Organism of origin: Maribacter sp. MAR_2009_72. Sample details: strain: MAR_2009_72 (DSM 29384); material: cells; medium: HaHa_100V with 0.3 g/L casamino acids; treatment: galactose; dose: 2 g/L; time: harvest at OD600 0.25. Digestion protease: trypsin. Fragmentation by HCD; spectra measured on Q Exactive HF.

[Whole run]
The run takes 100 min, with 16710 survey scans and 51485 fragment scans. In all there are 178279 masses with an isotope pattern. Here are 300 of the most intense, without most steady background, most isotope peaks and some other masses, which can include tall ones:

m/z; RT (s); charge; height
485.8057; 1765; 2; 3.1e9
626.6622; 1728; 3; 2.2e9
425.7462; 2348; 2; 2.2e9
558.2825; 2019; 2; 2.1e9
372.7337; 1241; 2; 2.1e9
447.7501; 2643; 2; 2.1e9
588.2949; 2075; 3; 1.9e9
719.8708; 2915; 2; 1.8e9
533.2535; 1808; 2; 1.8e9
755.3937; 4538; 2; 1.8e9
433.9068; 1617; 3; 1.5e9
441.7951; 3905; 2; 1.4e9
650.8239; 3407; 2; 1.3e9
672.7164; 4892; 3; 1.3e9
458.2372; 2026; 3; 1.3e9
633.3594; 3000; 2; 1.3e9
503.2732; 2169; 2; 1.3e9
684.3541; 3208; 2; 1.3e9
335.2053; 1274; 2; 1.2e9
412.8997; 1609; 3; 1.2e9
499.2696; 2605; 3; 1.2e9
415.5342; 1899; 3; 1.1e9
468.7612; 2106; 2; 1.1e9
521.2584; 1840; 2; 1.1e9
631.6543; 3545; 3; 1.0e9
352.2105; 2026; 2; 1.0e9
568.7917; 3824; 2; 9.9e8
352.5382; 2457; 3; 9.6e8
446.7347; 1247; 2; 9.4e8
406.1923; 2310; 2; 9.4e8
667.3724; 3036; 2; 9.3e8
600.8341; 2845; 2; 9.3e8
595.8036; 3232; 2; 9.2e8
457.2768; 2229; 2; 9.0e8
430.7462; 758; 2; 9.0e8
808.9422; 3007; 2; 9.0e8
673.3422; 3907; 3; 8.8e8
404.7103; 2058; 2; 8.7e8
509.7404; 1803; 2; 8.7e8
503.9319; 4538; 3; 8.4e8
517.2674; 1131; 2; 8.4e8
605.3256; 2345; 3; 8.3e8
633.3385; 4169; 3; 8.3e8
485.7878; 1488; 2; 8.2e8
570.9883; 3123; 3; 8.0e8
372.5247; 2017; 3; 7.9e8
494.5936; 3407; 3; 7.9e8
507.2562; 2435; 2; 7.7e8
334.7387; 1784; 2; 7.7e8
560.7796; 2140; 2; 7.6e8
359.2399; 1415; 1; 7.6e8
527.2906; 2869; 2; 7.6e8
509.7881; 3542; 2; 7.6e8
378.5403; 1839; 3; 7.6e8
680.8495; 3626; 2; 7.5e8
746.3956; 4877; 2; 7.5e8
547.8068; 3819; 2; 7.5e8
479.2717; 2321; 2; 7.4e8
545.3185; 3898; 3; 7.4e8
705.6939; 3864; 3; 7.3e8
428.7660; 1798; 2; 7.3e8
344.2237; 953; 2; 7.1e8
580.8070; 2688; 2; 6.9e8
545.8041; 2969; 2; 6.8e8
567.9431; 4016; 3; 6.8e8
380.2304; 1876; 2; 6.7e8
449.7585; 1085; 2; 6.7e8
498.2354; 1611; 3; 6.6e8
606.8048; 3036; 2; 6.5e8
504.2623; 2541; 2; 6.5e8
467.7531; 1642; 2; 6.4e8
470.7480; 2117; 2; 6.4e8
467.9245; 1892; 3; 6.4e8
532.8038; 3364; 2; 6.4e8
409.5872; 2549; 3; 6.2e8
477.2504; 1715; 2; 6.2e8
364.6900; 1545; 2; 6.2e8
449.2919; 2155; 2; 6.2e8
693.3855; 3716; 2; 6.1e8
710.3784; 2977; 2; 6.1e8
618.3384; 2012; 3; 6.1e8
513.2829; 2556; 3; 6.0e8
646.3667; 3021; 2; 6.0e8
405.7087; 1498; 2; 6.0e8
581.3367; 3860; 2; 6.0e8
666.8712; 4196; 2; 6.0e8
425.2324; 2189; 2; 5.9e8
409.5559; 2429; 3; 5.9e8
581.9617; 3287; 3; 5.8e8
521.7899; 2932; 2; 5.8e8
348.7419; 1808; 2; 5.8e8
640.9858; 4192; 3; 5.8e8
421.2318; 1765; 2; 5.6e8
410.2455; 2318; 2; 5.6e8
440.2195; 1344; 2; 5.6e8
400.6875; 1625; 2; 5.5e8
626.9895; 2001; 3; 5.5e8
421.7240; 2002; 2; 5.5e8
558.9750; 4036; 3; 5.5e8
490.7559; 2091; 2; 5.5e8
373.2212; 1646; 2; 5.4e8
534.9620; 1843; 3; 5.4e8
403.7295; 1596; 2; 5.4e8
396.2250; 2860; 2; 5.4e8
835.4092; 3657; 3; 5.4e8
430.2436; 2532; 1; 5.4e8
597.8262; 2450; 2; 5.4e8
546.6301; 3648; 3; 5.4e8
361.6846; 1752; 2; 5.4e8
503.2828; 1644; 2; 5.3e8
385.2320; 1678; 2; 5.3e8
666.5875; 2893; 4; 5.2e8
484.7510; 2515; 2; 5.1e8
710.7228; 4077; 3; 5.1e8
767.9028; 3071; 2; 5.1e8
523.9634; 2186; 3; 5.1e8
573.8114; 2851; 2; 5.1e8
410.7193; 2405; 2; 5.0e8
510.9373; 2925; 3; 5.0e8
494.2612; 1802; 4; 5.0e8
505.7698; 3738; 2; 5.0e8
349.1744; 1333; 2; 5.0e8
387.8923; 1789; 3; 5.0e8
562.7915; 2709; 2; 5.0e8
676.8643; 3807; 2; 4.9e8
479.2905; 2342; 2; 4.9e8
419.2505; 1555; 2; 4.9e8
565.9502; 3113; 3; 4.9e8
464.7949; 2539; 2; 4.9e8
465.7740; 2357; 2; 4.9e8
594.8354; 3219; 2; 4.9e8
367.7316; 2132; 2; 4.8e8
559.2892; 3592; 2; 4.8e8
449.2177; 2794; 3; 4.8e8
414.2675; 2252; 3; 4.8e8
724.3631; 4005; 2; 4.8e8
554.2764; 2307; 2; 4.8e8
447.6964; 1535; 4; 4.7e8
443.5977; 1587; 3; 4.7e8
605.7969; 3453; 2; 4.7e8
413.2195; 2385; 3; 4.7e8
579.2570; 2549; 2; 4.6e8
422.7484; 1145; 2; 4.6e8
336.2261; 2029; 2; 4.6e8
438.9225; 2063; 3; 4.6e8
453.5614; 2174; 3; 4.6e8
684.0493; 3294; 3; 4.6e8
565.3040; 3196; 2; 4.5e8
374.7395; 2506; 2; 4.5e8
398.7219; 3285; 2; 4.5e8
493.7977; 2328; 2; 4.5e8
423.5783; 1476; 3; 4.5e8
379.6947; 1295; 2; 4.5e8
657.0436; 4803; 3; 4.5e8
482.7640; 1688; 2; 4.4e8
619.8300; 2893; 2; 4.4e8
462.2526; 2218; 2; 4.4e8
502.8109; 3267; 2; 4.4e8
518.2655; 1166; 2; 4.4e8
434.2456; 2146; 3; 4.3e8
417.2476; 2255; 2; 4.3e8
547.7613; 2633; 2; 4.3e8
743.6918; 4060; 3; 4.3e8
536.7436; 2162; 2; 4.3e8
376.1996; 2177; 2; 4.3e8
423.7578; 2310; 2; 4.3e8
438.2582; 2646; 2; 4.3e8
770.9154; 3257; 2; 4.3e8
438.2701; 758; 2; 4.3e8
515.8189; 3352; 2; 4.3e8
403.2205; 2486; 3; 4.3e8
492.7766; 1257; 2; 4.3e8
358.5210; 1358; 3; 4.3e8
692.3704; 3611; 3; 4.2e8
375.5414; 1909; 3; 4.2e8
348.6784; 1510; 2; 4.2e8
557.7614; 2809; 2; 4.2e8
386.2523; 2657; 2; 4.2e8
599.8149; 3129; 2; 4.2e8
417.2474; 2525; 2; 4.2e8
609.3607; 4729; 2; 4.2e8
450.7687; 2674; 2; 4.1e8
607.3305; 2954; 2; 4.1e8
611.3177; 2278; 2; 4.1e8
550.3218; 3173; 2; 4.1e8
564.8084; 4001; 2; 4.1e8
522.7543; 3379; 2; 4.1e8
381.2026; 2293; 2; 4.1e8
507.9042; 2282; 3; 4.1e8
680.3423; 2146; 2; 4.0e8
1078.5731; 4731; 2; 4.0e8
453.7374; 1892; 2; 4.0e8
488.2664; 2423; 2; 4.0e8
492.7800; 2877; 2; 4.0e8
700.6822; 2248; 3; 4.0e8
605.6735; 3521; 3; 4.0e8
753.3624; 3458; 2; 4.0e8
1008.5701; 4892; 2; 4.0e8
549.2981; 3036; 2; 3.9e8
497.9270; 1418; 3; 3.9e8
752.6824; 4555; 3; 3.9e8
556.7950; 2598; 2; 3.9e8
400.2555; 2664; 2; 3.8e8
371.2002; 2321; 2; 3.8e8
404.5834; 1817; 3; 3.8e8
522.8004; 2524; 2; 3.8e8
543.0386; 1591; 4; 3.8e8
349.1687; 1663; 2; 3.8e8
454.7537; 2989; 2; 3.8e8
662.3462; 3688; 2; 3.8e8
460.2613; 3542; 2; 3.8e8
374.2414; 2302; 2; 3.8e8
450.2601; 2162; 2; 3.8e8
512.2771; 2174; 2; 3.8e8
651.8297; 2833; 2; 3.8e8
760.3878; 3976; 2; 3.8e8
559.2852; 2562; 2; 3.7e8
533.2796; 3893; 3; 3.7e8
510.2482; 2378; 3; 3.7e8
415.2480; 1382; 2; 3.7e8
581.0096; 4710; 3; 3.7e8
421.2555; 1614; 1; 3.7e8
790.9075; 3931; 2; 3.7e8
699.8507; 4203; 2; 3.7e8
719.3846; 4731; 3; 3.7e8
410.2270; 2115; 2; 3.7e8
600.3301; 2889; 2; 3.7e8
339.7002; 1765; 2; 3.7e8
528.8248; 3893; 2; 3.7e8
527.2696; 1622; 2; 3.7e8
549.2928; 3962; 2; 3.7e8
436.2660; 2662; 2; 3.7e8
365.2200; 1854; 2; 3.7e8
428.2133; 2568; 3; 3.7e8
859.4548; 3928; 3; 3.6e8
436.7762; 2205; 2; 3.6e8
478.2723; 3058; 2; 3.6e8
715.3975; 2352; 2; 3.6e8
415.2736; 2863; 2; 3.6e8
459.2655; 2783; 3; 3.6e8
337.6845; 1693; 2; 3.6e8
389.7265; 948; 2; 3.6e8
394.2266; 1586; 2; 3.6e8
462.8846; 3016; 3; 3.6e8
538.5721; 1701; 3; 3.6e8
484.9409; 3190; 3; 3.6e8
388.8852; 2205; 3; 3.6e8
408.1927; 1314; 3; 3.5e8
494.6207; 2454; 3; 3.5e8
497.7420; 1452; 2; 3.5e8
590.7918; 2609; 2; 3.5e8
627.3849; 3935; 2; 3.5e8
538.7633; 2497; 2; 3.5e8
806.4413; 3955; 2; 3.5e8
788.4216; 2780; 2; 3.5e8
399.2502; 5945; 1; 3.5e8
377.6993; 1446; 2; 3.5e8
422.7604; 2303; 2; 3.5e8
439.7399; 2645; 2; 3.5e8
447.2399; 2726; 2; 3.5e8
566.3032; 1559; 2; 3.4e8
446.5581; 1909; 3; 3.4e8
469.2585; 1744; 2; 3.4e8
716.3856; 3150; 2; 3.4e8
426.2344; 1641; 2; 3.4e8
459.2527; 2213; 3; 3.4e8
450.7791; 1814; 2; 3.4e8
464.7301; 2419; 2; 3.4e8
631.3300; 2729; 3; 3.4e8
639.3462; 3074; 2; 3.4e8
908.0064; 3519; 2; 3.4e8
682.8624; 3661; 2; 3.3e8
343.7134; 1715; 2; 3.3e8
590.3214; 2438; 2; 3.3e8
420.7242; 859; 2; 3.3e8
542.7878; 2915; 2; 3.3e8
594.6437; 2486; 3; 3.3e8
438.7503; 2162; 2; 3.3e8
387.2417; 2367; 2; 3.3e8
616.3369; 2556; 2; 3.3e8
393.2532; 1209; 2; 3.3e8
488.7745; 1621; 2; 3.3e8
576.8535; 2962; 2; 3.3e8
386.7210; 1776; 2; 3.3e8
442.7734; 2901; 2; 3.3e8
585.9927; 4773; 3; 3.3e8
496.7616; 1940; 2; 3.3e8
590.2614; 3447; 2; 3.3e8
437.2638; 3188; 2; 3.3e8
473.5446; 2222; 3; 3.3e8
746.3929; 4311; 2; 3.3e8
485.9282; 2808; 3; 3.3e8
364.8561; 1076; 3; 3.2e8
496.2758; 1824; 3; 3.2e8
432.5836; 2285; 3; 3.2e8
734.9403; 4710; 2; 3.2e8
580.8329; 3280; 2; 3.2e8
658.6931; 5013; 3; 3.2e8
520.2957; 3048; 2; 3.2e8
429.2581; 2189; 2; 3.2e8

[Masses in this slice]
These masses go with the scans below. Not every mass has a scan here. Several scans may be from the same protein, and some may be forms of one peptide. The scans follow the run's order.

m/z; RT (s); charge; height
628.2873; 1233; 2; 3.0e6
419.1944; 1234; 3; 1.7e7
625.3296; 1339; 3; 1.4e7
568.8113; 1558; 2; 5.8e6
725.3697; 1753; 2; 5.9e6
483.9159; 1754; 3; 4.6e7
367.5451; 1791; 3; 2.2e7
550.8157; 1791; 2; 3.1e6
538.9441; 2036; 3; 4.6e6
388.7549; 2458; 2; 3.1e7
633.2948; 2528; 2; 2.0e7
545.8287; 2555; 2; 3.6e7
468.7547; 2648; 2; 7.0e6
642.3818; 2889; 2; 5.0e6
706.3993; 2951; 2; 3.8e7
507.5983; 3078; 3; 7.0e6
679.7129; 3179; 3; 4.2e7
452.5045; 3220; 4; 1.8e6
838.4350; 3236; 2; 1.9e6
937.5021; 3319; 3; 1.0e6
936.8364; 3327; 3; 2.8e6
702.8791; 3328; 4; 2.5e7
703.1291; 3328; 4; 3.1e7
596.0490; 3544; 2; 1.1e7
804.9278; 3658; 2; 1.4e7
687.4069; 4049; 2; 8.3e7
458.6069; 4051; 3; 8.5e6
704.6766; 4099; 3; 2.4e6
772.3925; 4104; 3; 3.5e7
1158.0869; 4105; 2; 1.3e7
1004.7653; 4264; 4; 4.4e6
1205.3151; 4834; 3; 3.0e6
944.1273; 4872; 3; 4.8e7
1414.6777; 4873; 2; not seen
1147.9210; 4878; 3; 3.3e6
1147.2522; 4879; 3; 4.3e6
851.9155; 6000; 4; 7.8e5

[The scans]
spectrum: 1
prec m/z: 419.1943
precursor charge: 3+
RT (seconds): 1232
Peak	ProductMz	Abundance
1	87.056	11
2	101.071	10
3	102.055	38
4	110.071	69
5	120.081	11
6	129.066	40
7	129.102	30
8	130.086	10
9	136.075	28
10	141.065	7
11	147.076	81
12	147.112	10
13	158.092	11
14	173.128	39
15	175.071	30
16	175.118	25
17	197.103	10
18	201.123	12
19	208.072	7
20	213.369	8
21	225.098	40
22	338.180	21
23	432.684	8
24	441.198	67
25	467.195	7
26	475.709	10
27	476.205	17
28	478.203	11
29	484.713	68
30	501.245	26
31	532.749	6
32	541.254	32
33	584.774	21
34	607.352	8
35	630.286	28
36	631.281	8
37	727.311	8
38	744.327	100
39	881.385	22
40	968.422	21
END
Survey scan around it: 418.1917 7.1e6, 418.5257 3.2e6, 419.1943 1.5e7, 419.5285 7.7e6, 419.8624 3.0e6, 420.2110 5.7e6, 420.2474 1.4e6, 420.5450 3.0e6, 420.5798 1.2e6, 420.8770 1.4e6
Peak assignments:
175.118 → y1
338.180 → y2
501.245 → y3
630.286 → y4
744.327 → y5
881.385 → y6
441.198 → y6^2
968.422 → y7
484.713 → y7^2
541.254 → y8^2
584.774 → y9^2
175.071 → b2
158.092 → y1-17
727.311 → y5-17
432.684 → y6-17^2
475.709 → y7-18^2
476.205 → y7-17^2
532.749 → y8-17^2
147.076 → a2
173.128 → int. SL-28
197.103 → int. SH-28
201.123 → int. SL
225.098 → int. SH
87.056 → immonium N
102.055 → immonium E
110.071 → immonium H
136.075 → immonium Y
Best match: SSLSHNEYYR - 99%

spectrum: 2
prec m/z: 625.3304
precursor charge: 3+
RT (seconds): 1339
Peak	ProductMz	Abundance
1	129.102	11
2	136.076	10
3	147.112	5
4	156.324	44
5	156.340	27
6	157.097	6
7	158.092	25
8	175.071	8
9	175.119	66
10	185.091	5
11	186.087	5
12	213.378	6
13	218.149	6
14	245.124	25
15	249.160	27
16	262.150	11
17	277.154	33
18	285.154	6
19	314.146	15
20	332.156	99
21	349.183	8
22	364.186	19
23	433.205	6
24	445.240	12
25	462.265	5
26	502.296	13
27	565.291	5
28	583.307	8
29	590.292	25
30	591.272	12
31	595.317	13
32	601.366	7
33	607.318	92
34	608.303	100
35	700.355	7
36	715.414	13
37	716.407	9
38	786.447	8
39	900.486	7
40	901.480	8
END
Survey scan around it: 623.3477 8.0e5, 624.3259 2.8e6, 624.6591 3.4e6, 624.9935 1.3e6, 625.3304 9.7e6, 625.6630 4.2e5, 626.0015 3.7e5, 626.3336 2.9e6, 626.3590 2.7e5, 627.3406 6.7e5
Peak assignments:
147.112 → y1
218.149 → y2
502.296 → y5
601.366 → y6
715.414 → y7
786.447 → y8
900.486 → y9
595.317 → y17^3
185.091 → b2
129.102 → y1-18
157.097 → a2
Best match: SPSKESINQNANVGQVAK selected as M+3 - 90%

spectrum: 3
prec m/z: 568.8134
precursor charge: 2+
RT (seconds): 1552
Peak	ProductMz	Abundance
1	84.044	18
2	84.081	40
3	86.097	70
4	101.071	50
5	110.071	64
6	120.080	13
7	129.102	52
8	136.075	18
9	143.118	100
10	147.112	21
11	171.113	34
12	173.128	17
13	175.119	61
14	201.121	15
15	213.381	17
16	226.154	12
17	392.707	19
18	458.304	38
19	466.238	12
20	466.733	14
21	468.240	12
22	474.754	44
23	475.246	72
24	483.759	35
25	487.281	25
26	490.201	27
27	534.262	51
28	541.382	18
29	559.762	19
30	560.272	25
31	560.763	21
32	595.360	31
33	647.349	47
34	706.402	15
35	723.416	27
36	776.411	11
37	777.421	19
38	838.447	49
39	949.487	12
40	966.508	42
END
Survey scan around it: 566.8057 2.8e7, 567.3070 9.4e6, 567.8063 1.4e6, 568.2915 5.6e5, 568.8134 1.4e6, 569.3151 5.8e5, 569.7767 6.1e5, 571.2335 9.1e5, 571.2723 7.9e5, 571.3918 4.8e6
Peak assignments:
175.119 → y1
458.304 → y4
595.360 → y5
723.416 → y6
838.447 → y7
966.508 → y8
483.759 → y8^2
171.113 → b2
706.402 → y6-17
949.487 → y8-17
474.754 → y8-18^2
475.246 → y8-17^2
143.118 → a2
84.044 → immonium Q-17
86.097 → immonium L/I
101.071 → immonium Q
110.071 → immonium H
Best match: AVQDQHGLLR - 99%

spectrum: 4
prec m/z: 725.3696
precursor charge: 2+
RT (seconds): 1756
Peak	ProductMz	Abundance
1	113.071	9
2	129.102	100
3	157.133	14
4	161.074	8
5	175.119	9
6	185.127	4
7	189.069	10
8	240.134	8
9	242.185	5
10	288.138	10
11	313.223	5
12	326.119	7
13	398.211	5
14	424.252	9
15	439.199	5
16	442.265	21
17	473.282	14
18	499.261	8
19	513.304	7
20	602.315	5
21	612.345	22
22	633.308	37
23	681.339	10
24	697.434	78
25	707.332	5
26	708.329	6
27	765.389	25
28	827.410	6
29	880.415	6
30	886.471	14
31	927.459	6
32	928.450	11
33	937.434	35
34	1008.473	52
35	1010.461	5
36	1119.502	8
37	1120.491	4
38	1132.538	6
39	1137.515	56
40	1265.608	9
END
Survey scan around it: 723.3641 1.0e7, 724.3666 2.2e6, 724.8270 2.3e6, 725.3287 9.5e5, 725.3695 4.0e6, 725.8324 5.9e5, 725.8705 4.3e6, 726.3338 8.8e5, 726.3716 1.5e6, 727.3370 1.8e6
Peak assignments:
175.119 → y1
473.282 → y4
765.389 → y6
880.415 → y7
937.434 → y8
1008.473 → y9
1137.515 → y10
1265.608 → y11
633.308 → y11^2
185.127 → b2
313.223 → b3
442.265 → b4
513.304 → b5
1119.502 → y10-18
1120.491 → y10-17
681.339 → y12-17^2
424.252 → b4-18
157.133 → a2
242.185 → int. LK
Best match: ALKEAGDYEGLQR - 99%

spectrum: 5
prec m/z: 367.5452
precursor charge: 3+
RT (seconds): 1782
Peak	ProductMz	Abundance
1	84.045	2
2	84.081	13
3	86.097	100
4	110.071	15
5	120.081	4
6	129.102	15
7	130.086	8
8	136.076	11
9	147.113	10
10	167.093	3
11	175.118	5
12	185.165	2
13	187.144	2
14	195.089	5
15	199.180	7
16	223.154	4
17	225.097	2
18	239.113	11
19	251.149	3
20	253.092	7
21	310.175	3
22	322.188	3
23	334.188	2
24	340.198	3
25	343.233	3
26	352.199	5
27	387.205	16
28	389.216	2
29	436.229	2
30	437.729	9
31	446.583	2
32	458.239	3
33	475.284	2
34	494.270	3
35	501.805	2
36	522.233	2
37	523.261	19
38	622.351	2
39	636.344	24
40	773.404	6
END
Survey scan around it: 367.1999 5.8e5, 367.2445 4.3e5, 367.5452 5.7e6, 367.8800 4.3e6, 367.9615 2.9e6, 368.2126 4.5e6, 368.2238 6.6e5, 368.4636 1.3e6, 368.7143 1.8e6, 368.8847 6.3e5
Peak assignments:
175.118 → y1
322.188 → y2
436.229 → y3
523.261 → y4
636.344 → y5
773.404 → y6
387.205 → y6^2
437.729 → y7^2
494.270 → y8^2
199.180 → a2
223.154 → int. HI-28
239.113 → int. TH
251.149 → int. HI
334.188 → int. ITH-18
352.199 → int. ITH
86.097 → immonium L/I
110.071 → immonium H
120.081 → immonium F
Best match: IITHISNFR - 99%
From: N-acetyl-alpha-D-glucosaminyl L-malate synthase BshA (bshA, A0ABU7IW08, Maribacter cobaltidurans)

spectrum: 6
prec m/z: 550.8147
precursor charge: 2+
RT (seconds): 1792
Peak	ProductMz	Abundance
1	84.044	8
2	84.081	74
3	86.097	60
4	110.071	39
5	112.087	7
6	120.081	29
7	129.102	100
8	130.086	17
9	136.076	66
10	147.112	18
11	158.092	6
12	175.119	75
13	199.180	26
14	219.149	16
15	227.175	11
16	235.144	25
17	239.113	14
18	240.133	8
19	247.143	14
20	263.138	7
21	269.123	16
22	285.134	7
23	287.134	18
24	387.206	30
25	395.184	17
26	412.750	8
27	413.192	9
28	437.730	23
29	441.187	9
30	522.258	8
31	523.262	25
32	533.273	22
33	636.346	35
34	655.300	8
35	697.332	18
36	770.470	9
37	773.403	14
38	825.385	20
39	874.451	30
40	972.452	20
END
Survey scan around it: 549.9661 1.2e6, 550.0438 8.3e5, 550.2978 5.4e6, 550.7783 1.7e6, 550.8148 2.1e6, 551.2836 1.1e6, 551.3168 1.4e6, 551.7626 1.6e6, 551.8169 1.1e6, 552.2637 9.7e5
Same neutral mass as scan 5, in a different charge state and at about the same time. The peaks in common include scan 5's y1, y4, y5, y6, y6^2 and y7^2.
Peak assignments:
175.119 → y1
523.262 → y4
636.346 → y5
773.403 → y6
387.206 → y6^2
874.451 → y7
437.730 → y7^2
227.175 → b2
158.092 → y1-17
199.180 → a2
239.113 → int. TH
86.097 → immonium L/I
110.071 → immonium H
112.087 → immonium R-17
120.081 → immonium F
Best match: IITHISNFR - 99%
From: N-acetyl-alpha-D-glucosaminyl L-malate synthase BshA (bshA, A0ABU7IW08, Maribacter cobaltidurans)

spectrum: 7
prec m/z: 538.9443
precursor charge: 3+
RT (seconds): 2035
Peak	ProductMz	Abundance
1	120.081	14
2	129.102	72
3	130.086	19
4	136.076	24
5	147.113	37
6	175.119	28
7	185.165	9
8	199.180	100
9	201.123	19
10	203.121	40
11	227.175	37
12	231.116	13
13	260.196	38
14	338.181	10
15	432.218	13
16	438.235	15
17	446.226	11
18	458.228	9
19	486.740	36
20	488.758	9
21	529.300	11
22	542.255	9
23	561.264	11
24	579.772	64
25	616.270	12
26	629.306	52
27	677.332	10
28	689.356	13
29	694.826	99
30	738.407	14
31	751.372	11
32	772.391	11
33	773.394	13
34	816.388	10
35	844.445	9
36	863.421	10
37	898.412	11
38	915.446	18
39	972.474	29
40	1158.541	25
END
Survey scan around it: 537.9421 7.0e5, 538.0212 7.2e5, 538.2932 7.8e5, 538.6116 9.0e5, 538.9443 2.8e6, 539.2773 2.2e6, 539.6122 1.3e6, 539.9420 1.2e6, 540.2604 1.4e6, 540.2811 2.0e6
Peak assignments:
175.119 → y1
432.218 → y4
561.264 → y5
689.356 → y6
915.446 → y8
458.228 → y8^2
972.474 → y9
486.740 → y9^2
1158.541 → y11
579.772 → y11^2
629.306 → y12^2
694.826 → y13^2
751.372 → y14^2
227.175 → b2
542.255 → y10-18^2
199.180 → a2
203.121 → int. MV-28
231.116 → int. MV
Best match: LIMVGEGPEKEGAER - 99%
From: N-acetyl-alpha-D-glucosaminyl L-malate synthase BshA (bshA, A0ABU7IW08, Maribacter cobaltidurans)

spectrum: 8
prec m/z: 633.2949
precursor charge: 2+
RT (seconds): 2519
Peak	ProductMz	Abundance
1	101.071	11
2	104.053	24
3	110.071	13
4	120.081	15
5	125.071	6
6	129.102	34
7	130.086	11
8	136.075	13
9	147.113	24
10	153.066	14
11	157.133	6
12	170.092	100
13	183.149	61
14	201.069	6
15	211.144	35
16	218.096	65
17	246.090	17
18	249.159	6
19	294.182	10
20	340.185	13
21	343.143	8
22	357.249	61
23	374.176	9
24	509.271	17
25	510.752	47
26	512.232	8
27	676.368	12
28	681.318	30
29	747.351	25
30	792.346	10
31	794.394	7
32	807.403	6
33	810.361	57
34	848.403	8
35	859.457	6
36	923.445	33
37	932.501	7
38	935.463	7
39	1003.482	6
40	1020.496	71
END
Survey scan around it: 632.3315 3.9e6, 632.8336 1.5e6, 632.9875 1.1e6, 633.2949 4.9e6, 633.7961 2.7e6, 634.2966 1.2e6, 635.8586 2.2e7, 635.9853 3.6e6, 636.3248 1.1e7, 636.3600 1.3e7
Peak assignments:
147.113 → y1
294.182 → y2
509.271 → y4
681.318 → y6
810.361 → y7
923.445 → y8
1020.496 → y9
510.752 → y9^2
246.090 → b2
343.143 → b3
129.102 → y1-18
130.086 → y1-17
792.346 → y7-18
218.096 → a2
183.149 → int. PL-28
211.144 → int. PL
340.185 → int. PLE
512.232 → int. PLEGD
104.053 → immonium M
120.081 → immonium F
Best match: NMPLEGDTNFK - 99%

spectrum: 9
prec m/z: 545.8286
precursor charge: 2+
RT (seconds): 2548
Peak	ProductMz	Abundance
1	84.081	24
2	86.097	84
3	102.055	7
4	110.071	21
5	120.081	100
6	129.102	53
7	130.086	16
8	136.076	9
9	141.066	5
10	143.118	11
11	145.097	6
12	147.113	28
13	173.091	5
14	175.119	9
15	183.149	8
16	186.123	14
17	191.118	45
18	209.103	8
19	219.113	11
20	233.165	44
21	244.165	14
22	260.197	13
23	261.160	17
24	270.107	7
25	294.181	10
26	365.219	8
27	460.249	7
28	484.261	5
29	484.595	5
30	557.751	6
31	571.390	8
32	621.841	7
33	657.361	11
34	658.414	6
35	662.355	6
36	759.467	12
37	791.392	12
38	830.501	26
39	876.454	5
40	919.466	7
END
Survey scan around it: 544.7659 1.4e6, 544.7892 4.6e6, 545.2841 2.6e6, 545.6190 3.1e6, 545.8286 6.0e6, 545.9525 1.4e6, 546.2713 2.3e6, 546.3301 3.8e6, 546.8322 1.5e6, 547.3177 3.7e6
Peak assignments:
147.113 → y1
260.197 → y2
658.414 → y6
759.467 → y7
830.501 → y8
261.160 → b2
129.102 → y1-18
130.086 → y1-17
233.165 → a2
145.097 → int. AT-28
173.091 → int. AT
191.118 → int. FA-28
219.113 → int. FA
84.081 → immonium K-17
86.097 → immonium L/I
120.081 → immonium F
Best match: IFATSPTIIK - 99%

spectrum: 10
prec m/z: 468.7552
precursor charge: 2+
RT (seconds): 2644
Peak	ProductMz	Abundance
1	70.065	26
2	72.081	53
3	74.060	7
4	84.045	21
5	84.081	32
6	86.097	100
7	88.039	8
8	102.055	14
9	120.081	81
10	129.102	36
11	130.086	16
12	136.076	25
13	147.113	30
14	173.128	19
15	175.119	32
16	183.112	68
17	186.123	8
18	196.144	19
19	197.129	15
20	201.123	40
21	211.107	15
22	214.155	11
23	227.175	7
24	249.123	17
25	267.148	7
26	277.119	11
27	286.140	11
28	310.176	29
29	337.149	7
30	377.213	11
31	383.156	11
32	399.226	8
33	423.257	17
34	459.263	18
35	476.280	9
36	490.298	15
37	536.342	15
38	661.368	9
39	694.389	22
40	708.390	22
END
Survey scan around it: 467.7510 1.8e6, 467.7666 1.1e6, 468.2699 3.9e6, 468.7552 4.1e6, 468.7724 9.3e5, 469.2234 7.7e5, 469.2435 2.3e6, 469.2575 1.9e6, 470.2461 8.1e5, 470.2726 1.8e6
Peak assignments:
147.113 → y1
310.176 → y2
423.257 → y3
536.342 → y4
708.390 → y6
286.140 → b3
129.102 → y1-18
130.086 → y1-17
211.107 → b2-18
383.156 → b4-18
102.055 → a1
201.123 → a2
227.175 → int. IL
399.226 → int. GDIL
72.081 → immonium V
84.045 → immonium E-18
84.081 → immonium K-17
86.097 → immonium L/I
88.039 → immonium D
136.076 → immonium Y
Best match: EVGDILYK - 99%

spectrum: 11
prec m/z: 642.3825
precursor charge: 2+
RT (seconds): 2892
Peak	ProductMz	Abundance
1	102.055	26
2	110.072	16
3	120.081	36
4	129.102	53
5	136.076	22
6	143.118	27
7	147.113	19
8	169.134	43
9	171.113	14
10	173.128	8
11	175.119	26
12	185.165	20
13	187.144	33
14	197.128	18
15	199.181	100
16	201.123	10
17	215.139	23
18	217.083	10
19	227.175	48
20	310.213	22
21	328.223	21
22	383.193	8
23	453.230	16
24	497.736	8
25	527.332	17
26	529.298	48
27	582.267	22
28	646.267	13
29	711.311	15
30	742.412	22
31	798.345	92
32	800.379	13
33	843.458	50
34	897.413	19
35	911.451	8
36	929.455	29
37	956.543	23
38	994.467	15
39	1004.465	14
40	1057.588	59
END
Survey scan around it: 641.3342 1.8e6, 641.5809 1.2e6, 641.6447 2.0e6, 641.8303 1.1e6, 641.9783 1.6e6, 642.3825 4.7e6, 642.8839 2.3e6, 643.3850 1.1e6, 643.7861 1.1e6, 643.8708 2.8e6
Peak assignments:
147.113 → y1
529.298 → y5
742.412 → y7
843.458 → y8
956.543 → y9
1057.588 → y10
227.175 → b2
328.223 → b3
129.102 → y1-18
310.213 → b3-18
199.181 → a2
383.193 → int. PAVD
Best match: IITLTVNPAVDK - 99%
Likely co-fragmented peptide: GLIKGESDEPVSEEFMR, 3+, precursor 641.64. Ions: b2 171.113, y1 175.119, y3 453.230, y4 582.267, y5 711.311, y6 798.345, y7 897.413, b9 929.455, y8 994.467

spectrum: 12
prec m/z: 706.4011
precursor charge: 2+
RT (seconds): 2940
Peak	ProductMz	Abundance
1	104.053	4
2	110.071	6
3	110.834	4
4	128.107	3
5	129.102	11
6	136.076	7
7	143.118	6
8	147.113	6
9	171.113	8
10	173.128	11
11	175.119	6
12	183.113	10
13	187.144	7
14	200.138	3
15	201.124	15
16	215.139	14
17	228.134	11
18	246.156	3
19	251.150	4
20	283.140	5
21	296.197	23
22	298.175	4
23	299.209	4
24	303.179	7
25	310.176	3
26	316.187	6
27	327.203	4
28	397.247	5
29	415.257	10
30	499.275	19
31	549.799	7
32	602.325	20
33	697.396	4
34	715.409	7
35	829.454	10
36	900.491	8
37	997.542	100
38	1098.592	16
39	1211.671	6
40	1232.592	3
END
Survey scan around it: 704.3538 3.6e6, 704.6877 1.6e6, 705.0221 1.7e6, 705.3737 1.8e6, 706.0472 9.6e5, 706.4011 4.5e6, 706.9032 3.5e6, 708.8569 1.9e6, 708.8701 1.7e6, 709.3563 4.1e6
Peak assignments:
175.119 → y1
246.156 → y2
303.179 → y3
602.325 → y6
715.409 → y7
829.454 → y8
900.491 → y9
997.542 → y10
499.275 → y10^2
1098.592 → y11
549.799 → y11^2
1211.671 → y12
201.124 → b2
415.257 → b4
183.113 → b2-18
296.197 → b3-18
397.247 → b4-18
173.128 → a2
143.118 → int. IG-28
171.113 → int. IG
187.144 → int. TL-28
200.138 → int. NI-28
215.139 → int. TL
228.134 → int. NI
283.140 → int. PAN
298.175 → int. TLT-18
316.187 → int. TLT
Best match: VTLTPANIGIEGAR - 99%

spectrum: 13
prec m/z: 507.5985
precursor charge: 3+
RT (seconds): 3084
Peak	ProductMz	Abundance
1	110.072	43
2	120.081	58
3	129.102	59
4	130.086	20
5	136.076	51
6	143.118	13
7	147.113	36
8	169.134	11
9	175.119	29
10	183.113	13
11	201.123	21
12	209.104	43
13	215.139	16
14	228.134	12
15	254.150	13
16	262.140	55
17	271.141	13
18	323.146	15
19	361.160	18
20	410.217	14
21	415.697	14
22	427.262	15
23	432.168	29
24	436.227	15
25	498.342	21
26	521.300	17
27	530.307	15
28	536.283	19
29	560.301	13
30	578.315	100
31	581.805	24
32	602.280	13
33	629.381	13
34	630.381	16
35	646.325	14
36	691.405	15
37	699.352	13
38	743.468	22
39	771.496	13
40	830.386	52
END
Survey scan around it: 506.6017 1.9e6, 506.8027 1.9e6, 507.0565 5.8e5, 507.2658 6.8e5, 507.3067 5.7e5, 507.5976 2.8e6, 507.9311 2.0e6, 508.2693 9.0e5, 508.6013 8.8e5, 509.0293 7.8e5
Peak assignments:
147.113 → y1
521.300 → y5
578.315 → y6
691.405 → y7
432.168 → b3
602.280 → b5
830.386 → b7
415.697 → b7^2
129.102 → y1-18
130.086 → y1-17
560.301 → y6-18
110.072 → immonium H
136.076 → immonium Y
Best match: MYHLGLDIGSSSIK - 90%
From: Xylulokinase (SAMN05192545_0815, A0ABY0U5Y1, Maribacter dokdonensis)

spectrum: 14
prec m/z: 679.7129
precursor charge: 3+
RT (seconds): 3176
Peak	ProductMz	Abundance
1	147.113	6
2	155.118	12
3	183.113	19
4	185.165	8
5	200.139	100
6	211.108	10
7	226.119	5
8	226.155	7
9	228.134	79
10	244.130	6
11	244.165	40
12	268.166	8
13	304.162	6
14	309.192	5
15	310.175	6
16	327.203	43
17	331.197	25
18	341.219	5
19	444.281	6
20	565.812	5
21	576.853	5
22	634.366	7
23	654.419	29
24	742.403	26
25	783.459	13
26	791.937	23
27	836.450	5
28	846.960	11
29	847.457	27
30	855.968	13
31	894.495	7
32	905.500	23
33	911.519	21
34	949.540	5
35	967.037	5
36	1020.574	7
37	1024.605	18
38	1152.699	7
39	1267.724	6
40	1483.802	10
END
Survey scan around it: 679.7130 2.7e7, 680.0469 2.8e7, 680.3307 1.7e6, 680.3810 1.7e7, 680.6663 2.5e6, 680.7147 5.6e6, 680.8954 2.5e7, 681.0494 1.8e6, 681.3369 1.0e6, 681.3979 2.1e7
Peak assignments:
147.113 → y1
244.165 → y2
341.219 → y3
228.134 → y4^2
200.139 → b2
791.937 → b14^2
226.155 → y2-18
183.113 → b2-17
Best match: KAIEEETLITNNLLNPPK - 65%; alternatively FKRPIVSTSANISGHPTPK - 10%
More than one peptide fits the precursor and some of the fragments.
From: Cyclic nucleotide-binding protein (CJ263_09240, A0A223V4Z0, Maribacter cobaltidurans), if the peptide is right

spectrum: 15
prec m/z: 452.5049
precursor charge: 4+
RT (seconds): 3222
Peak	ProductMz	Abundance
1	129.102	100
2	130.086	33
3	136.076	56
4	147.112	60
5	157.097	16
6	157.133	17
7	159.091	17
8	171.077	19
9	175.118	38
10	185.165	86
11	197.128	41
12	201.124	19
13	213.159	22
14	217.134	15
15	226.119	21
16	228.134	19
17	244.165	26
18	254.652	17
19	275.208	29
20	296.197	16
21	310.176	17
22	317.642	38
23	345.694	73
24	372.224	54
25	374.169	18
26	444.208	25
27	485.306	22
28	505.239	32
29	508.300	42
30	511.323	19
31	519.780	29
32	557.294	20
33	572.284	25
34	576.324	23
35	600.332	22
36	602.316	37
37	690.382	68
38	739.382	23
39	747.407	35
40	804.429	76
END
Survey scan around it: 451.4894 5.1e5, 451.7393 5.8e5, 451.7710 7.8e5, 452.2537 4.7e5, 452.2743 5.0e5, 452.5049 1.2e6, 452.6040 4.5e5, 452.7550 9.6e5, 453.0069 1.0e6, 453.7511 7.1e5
Peak assignments:
147.112 → y1
275.208 → y2
602.316 → y5
739.382 → y6
519.780 → y9^2
576.324 → y10^2
228.134 → b2
444.208 → b4
557.294 → b5
129.102 → y1-18
130.086 → y1-17
372.224 → y3-18
Best match: LNSEIVLSLVHPDDKK - 99%

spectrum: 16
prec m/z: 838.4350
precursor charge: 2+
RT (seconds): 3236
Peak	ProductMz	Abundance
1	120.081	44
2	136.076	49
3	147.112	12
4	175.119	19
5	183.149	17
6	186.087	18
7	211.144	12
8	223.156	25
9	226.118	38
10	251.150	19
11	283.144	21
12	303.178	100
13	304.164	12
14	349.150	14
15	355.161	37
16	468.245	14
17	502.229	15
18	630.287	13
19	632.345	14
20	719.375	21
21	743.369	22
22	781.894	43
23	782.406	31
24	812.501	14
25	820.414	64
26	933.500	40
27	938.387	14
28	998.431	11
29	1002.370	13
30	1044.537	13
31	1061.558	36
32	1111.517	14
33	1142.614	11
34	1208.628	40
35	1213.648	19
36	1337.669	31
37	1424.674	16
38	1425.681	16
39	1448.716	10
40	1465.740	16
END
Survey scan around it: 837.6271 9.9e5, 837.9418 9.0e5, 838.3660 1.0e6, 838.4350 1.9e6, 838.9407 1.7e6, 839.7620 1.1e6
Peak assignments:
175.119 → y1
303.178 → y2
719.375 → y6
820.414 → y7
933.500 → y8
1061.558 → y9
1208.628 → y10
1337.669 → y11
1465.740 → y12
781.894 → y13^2
211.144 → b2
468.245 → b4
743.369 → b6
1044.537 → b9
183.149 → a2
226.118 → int. PQ
355.161 → int. PQE
502.229 → int. PQEF
630.287 → int. PQEFQ
120.081 → immonium F
Best match: IPQEFQITSTIDQR - 99%

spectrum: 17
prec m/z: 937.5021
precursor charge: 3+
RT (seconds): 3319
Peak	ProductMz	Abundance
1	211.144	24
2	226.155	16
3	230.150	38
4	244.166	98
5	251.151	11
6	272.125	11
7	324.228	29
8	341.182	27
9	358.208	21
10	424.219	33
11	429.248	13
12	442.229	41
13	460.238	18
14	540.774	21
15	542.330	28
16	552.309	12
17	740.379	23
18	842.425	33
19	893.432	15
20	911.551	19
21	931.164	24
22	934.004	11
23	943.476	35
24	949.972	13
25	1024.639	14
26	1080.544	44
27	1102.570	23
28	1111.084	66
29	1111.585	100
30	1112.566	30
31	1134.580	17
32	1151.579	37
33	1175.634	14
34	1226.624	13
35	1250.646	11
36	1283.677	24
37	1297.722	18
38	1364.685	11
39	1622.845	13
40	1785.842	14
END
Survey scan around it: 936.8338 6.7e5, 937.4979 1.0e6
Peak assignments:
244.166 → y2
358.208 → y3
429.248 → y4
542.330 → y5
842.425 → y8
943.476 → y9
1080.544 → y10
540.774 → y10^2
1151.579 → y11
1250.646 → y12
1785.842 → y17
893.432 → y17^2
949.972 → y18^2
1111.585 → y21^2
1175.634 → y22^2
460.238 → b5
911.551 → b9
1024.639 → b10
1297.722 → b13
934.004 → b18^2
1134.580 → b22^2
1226.624 → b24^2
1283.677 → b25^2
226.155 → y2-18
1102.570 → y21-18^2
341.182 → b4-18
442.229 → b5-18
230.150 → a3
931.164 → precursor-18^3
211.144 → int. PL
324.228 → int. PLI
Best match: GLSTTKPLIITGDFN(+0.98)VAHTANDLANPK selected as M+1 - 85%

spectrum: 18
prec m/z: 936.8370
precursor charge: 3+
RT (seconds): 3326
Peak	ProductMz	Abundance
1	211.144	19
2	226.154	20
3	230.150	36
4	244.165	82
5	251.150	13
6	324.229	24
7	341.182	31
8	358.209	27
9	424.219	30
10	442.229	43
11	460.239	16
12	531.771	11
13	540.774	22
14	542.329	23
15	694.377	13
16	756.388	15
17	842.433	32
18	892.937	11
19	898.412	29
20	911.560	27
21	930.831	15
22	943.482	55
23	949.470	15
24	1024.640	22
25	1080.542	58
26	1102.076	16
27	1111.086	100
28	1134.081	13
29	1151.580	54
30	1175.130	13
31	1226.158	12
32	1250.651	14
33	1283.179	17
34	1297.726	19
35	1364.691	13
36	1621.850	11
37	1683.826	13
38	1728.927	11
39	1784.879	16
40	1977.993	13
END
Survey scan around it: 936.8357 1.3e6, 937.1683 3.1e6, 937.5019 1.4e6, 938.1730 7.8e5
Peak assignments:
244.165 → y2
358.209 → y3
542.329 → y5
842.433 → y8
943.482 → y9
1080.542 → y10
540.774 → y10^2
1151.580 → y11
1250.651 → y12
1364.691 → y13
756.388 → y14^2
1683.826 → y16
1784.879 → y17
892.937 → y17^2
949.470 → y18^2
1111.086 → y21^2
1175.130 → y22^2
460.239 → b5
911.560 → b9
1024.640 → b10
1297.726 → b13
1134.081 → b22^2
1226.158 → b24^2
1283.179 → b25^2
226.154 → y2-18
531.771 → y10-18^2
1102.076 → y21-18^2
341.182 → b4-18
442.229 → b5-18
230.150 → a3
930.831 → precursor-18^3
211.144 → int. PL
324.229 → int. PLI
Best match: GLSTTKPLIITGDFNVAHTANDLANPK - 99%

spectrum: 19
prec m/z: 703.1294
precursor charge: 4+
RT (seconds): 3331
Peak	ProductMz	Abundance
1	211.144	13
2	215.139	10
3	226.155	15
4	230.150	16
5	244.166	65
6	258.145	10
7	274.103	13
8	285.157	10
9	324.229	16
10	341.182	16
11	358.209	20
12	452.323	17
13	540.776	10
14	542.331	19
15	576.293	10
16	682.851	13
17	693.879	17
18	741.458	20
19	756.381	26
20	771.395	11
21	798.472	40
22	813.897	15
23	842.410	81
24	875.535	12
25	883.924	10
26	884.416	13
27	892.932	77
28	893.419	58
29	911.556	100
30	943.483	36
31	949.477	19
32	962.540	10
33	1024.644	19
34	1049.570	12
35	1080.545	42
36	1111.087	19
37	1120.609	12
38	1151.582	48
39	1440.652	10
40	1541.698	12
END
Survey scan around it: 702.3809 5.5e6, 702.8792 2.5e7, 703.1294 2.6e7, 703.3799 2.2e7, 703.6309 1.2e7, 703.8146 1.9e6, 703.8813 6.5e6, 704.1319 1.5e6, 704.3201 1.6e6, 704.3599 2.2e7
Peak assignments:
244.166 → y2
358.209 → y3
542.331 → y5
771.395 → y7
943.483 → y9
1080.545 → y10
540.776 → y10^2
1151.582 → y11
576.293 → y11^2
682.851 → y13^2
756.381 → y14^2
813.897 → y15^2
842.410 → y16^2
892.932 → y17^2
949.477 → y18^2
1111.087 → y21^2
258.145 → b3
798.472 → b8
911.556 → b9
1024.644 → b10
226.155 → y2-18
883.924 → y17-18^2
884.416 → y17-17^2
341.182 → b4-18
230.150 → a3
211.144 → int. PL
215.139 → int. IT
274.103 → int. TGD
285.157 → int. NVA
324.229 → int. PLI
452.323 → int. KPLI
Best match: GLSTTKPLIITGDFNVAHTANDLANPK selected as M+1 - 99%

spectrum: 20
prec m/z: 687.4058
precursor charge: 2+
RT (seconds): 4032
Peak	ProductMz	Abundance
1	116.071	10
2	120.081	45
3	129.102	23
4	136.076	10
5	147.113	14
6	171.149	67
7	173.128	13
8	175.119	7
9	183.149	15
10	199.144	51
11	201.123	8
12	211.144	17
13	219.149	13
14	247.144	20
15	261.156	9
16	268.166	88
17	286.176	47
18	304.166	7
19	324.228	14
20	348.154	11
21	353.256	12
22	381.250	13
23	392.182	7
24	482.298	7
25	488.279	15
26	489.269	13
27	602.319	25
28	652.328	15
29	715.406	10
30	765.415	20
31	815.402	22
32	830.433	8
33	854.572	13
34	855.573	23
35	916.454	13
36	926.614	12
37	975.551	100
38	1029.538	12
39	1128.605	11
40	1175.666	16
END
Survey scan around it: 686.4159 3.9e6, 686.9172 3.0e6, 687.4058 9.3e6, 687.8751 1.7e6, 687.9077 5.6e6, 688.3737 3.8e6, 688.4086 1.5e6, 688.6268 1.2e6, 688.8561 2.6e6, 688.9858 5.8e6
Peak assignments:
147.113 → y1
261.156 → y2
489.269 → y4
652.328 → y5
765.415 → y6
975.551 → y8
488.279 → y8^2
1175.666 → y10
199.144 → b2
286.176 → b3
129.102 → y1-18
268.166 → b3-18
381.250 → b4-18
171.149 → a2
173.128 → int. SI-28
183.149 → int. IP-28
201.123 → int. SI
211.144 → int. IP
324.228 → int. IPI
392.182 → int. LYD
602.319 → int. PILYD
715.406 → int. PILYDI
136.076 → immonium Y
Best match: VVSIPILYDINK - 99%

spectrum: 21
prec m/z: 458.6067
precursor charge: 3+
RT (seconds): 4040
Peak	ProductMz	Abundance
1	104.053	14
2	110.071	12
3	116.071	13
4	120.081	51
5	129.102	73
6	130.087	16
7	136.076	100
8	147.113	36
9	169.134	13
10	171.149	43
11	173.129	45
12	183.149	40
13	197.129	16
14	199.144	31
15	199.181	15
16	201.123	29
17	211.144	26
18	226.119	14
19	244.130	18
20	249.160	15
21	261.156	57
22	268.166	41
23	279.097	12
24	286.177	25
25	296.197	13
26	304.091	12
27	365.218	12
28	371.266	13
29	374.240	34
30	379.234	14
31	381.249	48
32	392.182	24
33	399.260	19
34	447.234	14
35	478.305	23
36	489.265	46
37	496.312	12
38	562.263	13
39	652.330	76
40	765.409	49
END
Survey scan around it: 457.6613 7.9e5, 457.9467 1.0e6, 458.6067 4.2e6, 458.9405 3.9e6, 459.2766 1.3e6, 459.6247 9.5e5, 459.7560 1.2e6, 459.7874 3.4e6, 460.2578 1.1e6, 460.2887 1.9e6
The same neutral mass as scan 20, at another charge and at about the same time. Shared peaks include that scan's b2, b3, y1, y2, y4, y5 and y6.
Peak assignments:
147.113 → y1
261.156 → y2
374.240 → y3
489.265 → y4
652.330 → y5
765.409 → y6
199.144 → b2
286.177 → b3
399.260 → b4
496.312 → b5
129.102 → y1-18
130.087 → y1-17
244.130 → y2-17
268.166 → b3-18
381.249 → b4-18
478.305 → b5-18
171.149 → a2
371.266 → a4
173.129 → int. SI-28
183.149 → int. IP-28
201.123 → int. SI
211.144 → int. IP
279.097 → int. YD
392.182 → int. LYD
136.076 → immonium Y
Best match: VVSIPILYDINK - 99%

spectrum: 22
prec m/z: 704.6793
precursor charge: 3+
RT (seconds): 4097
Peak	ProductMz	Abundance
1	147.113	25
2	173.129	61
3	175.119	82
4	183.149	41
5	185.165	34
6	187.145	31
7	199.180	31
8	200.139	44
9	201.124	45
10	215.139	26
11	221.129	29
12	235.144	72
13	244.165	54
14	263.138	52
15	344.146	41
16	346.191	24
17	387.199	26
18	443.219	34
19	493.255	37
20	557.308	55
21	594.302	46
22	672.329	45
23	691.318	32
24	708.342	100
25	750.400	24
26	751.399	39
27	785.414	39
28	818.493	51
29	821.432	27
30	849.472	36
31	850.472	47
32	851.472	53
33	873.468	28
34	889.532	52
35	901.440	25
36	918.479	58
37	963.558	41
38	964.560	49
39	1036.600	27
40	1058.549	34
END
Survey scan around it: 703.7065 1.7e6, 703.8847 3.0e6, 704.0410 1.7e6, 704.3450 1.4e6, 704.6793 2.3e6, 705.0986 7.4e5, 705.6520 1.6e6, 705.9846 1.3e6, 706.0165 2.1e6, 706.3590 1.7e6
Peak assignments:
175.119 → y1
493.255 → y4
594.302 → y5
708.342 → y6
821.432 → y7
918.479 → y8
263.138 → b2
691.318 → y6-17
235.144 → a2
Best match: VYLGEGELTDDPLNTFGNR selected as M+2 - 90%

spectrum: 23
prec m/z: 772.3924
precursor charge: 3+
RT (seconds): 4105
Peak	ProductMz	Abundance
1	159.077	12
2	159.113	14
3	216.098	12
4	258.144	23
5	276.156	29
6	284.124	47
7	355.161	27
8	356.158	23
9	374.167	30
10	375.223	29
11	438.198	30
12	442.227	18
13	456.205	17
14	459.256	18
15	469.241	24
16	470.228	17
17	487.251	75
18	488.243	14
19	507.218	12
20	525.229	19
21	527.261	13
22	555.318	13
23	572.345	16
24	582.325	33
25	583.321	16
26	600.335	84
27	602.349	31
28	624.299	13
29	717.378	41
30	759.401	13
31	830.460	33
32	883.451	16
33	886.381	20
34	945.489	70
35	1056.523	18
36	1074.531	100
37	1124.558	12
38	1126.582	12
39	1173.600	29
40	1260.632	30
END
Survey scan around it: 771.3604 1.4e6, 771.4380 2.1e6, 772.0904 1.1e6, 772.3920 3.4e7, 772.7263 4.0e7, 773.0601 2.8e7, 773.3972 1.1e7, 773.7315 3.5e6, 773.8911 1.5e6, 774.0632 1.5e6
Peak assignments:
276.156 → y2
375.223 → y3
602.349 → y5
717.378 → y6
830.460 → y7
945.489 → y8
1074.531 → y9
1173.600 → y10
1260.632 → y11
159.077 → b2
374.167 → b4
487.251 → b5
600.335 → b6
883.451 → b9
258.144 → y2-18
1056.523 → y9-18
356.158 → b4-18
469.241 → b5-18
470.228 → b5-17
582.325 → b6-18
1124.558 → b12-18
459.256 → a5
216.098 → int. SQ
284.124 → int. PAD
355.161 → int. PADA
442.227 → int. DNLV
456.205 → int. PADAT
Best match: TGSQIIPADATSVEDLDNLVEK - 99%

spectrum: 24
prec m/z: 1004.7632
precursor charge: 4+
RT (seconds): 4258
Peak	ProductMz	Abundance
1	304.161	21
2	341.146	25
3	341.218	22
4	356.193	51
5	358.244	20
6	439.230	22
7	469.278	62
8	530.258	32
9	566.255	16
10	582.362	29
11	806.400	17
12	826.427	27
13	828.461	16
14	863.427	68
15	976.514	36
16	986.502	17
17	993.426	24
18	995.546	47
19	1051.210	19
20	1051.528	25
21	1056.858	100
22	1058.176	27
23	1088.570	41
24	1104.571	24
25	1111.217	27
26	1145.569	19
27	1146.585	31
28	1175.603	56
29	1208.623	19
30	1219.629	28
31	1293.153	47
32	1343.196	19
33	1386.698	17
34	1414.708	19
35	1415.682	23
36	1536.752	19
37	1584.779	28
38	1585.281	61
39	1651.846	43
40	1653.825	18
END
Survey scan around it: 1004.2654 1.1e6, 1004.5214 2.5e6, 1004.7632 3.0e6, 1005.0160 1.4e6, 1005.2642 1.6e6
Peak assignments:
304.161 → y2
530.258 → y4
806.400 → y6
863.427 → y7
976.514 → y8
1104.571 → y9
1175.603 → y10
1651.846 → y14
826.427 → y14^2
995.546 → y17^2
1088.570 → y19^2
1219.629 → y21^2
1293.153 → y22^2
1414.708 → y25^2
1584.779 → y28^2
1056.858 → y28^3
1111.217 → y29^3
341.218 → b3
469.278 → b4
582.362 → b5
1051.210 → b28^3
828.461 → b7-18
341.146 → int. PDQ
356.193 → int. INQ
1585.281 → y28^2 M+1
Best match: IINQITYPDQGSVFFDGEPLKPEHIAQIGYLPEER selected as M+2 - 75%; alternatively IINQITYPDQ(+0.98)GSVFFDGEPLKPEHIAQIGYLPEER selected as M+1 - 20%
The 1 Da shift has two readings: isotope or deamidation.

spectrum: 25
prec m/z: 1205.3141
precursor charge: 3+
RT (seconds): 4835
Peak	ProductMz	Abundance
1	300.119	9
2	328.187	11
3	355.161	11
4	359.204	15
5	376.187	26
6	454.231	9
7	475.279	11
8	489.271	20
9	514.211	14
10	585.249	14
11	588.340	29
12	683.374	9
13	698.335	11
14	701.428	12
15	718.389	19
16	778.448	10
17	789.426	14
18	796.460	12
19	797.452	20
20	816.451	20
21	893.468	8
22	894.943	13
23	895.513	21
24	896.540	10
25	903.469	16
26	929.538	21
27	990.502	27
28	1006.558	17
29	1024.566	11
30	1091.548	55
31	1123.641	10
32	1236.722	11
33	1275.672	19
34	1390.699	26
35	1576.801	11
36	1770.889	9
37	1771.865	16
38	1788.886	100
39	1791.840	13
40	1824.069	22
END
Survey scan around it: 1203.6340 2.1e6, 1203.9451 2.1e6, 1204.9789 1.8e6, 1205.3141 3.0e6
Peak assignments:
718.389 → y6
789.426 → y7
903.469 → y8
990.502 → y9
1091.548 → y10
1275.672 → y12
1390.699 → y13
1576.801 → y15
1788.886 → y17
894.943 → y17^2
376.187 → b3
489.271 → b4
588.340 → b5
701.428 → b6
816.451 → b7
929.538 → b8
1824.069 → b16
1771.865 → y17-17
797.452 → b14-18^2
300.119 → int. PDS
328.187 → int. DLV
355.161 → int. PEQ
454.231 → int. PEQV
585.249 → int. PDSVDA
Best match: FIDLVLDIKPEQVTLVPDSVDAITSNAGWNTIK selected as M+2 - 98%

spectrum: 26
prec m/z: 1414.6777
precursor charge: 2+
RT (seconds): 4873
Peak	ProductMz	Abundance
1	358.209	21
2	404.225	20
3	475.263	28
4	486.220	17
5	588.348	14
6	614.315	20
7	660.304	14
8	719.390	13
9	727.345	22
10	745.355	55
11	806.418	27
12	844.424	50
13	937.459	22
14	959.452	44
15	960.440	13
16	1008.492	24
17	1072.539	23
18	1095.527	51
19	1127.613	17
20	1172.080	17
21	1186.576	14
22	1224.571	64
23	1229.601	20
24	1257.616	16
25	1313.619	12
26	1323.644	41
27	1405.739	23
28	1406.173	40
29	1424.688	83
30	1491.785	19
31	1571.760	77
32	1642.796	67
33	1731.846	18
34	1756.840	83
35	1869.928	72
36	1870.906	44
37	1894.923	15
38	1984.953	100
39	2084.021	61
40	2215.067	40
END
Peak assignments:
358.209 → y3
1313.619 → y11
1731.846 → y15
1894.923 → y16
1406.173 → precursor-17^2
Best match: TIEQYADIYGFTLFNMGYTELPNK - 60%

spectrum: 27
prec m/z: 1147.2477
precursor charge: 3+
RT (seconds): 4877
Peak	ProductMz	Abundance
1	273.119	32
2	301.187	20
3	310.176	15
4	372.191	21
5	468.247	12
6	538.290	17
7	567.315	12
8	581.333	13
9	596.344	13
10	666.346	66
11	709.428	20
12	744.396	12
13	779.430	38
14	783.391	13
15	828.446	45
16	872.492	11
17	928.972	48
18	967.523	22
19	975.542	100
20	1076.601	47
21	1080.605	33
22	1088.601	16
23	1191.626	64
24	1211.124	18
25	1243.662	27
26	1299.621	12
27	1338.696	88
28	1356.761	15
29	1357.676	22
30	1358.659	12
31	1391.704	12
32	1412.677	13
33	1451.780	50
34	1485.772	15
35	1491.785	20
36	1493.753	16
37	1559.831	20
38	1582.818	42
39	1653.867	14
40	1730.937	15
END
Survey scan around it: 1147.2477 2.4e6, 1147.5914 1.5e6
Peak assignments:
310.176 → y2
538.290 → y4
666.346 → y6
779.430 → y7
1076.601 → y10
1191.626 → y11
1338.696 → y12
1451.780 → y13
1582.818 → y14
1653.867 → y15
273.119 → b3
372.191 → b4
967.523 → b10
1080.605 → b11
1243.662 → b12
1356.761 → b13
928.972 → b18^2
468.247 → int. PADLA
567.315 → int. PVIGAE
581.333 → int. PADLAL
Best match: SNAVKPADLALYLEDANAMLFDTPVIGAEVYK selected as M+1 - 90%; alternatively SNAVKPADLALYLEDAN(+0.98)AMLFDTPVIGAEVYK - 5%
The 1 Da shift has two readings: isotope or deamidation.

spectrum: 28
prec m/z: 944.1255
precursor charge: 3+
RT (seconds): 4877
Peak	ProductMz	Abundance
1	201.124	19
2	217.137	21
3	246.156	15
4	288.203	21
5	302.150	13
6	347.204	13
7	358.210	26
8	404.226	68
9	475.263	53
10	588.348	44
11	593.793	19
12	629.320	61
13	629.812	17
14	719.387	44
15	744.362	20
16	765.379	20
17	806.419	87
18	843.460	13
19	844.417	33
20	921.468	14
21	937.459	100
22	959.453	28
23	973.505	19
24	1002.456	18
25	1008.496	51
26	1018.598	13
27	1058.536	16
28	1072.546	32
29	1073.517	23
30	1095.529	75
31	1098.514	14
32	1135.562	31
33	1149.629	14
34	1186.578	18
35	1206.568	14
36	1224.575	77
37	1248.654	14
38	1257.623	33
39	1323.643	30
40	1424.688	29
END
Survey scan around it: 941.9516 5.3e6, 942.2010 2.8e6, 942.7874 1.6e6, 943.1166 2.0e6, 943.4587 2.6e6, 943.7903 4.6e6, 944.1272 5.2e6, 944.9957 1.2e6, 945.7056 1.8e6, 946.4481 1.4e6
Peak assignments: no ion series assigned
Best match: unassigned

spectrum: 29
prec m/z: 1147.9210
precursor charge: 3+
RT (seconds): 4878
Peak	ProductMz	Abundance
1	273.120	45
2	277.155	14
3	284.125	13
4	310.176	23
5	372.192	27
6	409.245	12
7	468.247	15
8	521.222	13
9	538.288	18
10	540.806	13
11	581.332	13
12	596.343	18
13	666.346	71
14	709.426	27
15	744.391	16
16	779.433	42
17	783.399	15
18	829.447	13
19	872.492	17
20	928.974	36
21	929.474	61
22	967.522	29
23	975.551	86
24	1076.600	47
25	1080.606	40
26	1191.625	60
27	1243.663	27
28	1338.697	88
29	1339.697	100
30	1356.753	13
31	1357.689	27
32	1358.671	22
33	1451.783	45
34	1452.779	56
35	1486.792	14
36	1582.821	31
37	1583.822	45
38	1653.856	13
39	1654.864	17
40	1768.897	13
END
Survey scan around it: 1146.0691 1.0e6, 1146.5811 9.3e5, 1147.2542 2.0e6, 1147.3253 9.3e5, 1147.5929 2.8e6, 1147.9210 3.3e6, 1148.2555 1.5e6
Peak assignments:
310.176 → y2
409.245 → y3
538.288 → y4
666.346 → y6
779.433 → y7
975.551 → y9
1076.600 → y10
1191.625 → y11
1338.697 → y12
1451.783 → y13
1582.821 → y14
1653.856 → y15
1583.822 → y29^2
273.120 → b3
372.192 → b4
783.399 → b8
967.522 → b10
1080.606 → b11
540.806 → b11^2
1243.663 → b12
1356.753 → b13
928.974 → b18^2
277.155 → int. LY
284.125 → int. PAD
468.247 → int. PADLA
521.222 → int. YLED
581.332 → int. PADLAL
929.474 → b18^2 M+1
1339.697 → y12 M+1
1452.779 → y13 M+1
1654.864 → y15 M+1
Best match: SNAVKPADLALYLEDANAMLFDTPVIGAEVYK selected as M+3 - 90%; alternatively SNAVKPADLALYLEDAN(+0.98)AMLFDTPVIGAEVYK selected as M+2 - 5%
The 1 Da shift has two readings: isotope or deamidation.

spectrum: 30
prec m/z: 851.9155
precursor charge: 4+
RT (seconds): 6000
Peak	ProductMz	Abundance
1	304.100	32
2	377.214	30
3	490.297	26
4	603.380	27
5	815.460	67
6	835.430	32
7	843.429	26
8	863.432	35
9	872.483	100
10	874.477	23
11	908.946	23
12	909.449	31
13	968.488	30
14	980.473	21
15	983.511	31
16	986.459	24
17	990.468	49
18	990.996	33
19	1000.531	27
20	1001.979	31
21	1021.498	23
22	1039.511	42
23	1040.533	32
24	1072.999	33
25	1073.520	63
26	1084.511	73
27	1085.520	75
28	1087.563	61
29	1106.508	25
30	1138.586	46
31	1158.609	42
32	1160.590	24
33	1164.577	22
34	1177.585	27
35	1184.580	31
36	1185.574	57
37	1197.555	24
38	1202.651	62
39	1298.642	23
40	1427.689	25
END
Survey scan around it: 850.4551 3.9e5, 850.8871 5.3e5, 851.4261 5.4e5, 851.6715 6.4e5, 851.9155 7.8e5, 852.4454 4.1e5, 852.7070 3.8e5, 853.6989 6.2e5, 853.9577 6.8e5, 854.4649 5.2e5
Peak assignments:
1084.511 → y9
1185.574 → y10
1298.642 → y11
1427.689 → y12
986.459 → b8
1085.520 → b9
1184.580 → b10
Best match: YTVTKDDYVVMSSETGVVEITPENVEFHGR selected as M+3 - 60%

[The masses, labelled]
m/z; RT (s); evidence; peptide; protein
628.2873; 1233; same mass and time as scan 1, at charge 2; SSLSHNEYYR; -
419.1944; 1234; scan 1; SSLSHNEYYR; -
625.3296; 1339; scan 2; SPSKESINQNANVGQVAK selected as M+3; -
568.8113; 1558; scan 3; AVQDQHGLLR; -
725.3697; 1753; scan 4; ALKEAGDYEGLQR; -
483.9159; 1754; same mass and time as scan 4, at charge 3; ALKEAGDYEGLQR; -
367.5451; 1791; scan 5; IITHISNFR; bshA
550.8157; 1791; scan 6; IITHISNFR; bshA
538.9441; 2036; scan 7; LIMVGEGPEKEGAER; bshA
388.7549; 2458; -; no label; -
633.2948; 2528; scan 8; NMPLEGDTNFK; -
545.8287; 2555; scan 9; IFATSPTIIK; -
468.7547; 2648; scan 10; EVGDILYK; -
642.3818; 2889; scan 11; IITLTVNPAVDK; -
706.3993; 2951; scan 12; VTLTPANIGIEGAR; -
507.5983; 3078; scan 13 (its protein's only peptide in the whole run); MYHLGLDIGSSSIK; Xylulokinase (A0ABY0U5Y1) (rests on one peptide)
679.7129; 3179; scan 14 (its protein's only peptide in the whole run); KAIEEETLITNNLLNPPK (uncertain); Cyclic nucleotide-binding protein (A0A223V4Z0), if the peptide is right (rests on one peptide)
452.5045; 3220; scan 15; LNSEIVLSLVHPDDKK; -
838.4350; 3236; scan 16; IPQEFQITSTIDQR; -
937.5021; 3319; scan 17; GLSTTKPLIITGDFN(+0.98)VAHTANDLANPK selected as M+1; -
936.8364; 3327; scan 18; GLSTTKPLIITGDFNVAHTANDLANPK; -
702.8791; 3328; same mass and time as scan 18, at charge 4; GLSTTKPLIITGDFNVAHTANDLANPK; -
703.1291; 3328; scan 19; GLSTTKPLIITGDFNVAHTANDLANPK selected as M+1; -
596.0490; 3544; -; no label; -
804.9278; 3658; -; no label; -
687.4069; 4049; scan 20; VVSIPILYDINK; -
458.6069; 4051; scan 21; VVSIPILYDINK; -
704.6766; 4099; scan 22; VYLGEGELTDDPLNTFGNR selected as M+2; -
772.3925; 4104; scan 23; TGSQIIPADATSVEDLDNLVEK; -
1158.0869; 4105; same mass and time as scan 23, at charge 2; TGSQIIPADATSVEDLDNLVEK; -
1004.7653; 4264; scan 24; IINQITYPDQGSVFFDGEPLKPEHIAQIGYLPEER selected as M+2 (uncertain); -
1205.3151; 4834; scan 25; FIDLVLDIKPEQVTLVPDSVDAITSNAGWNTIK selected as M+2; -
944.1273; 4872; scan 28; no label; -
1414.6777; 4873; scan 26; TIEQYADIYGFTLFNMGYTELPNK (uncertain); -
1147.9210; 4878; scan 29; SNAVKPADLALYLEDANAMLFDTPVIGAEVYK selected as M+3; -
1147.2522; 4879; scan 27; SNAVKPADLALYLEDANAMLFDTPVIGAEVYK selected as M+1; -
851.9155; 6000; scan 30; YTVTKDDYVVMSSETGVVEITPENVEFHGR selected as M+3 (uncertain); -

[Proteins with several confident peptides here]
- Scans 5, 6 and 7: 2 peptides of N-acetyl-alpha-D-glucosaminyl L-malate synthase BshA (bshA, A0ABU7IW08, Maribacter cobaltidurans). These scans cover residues 200-208 and 231-245 of its 379 residues.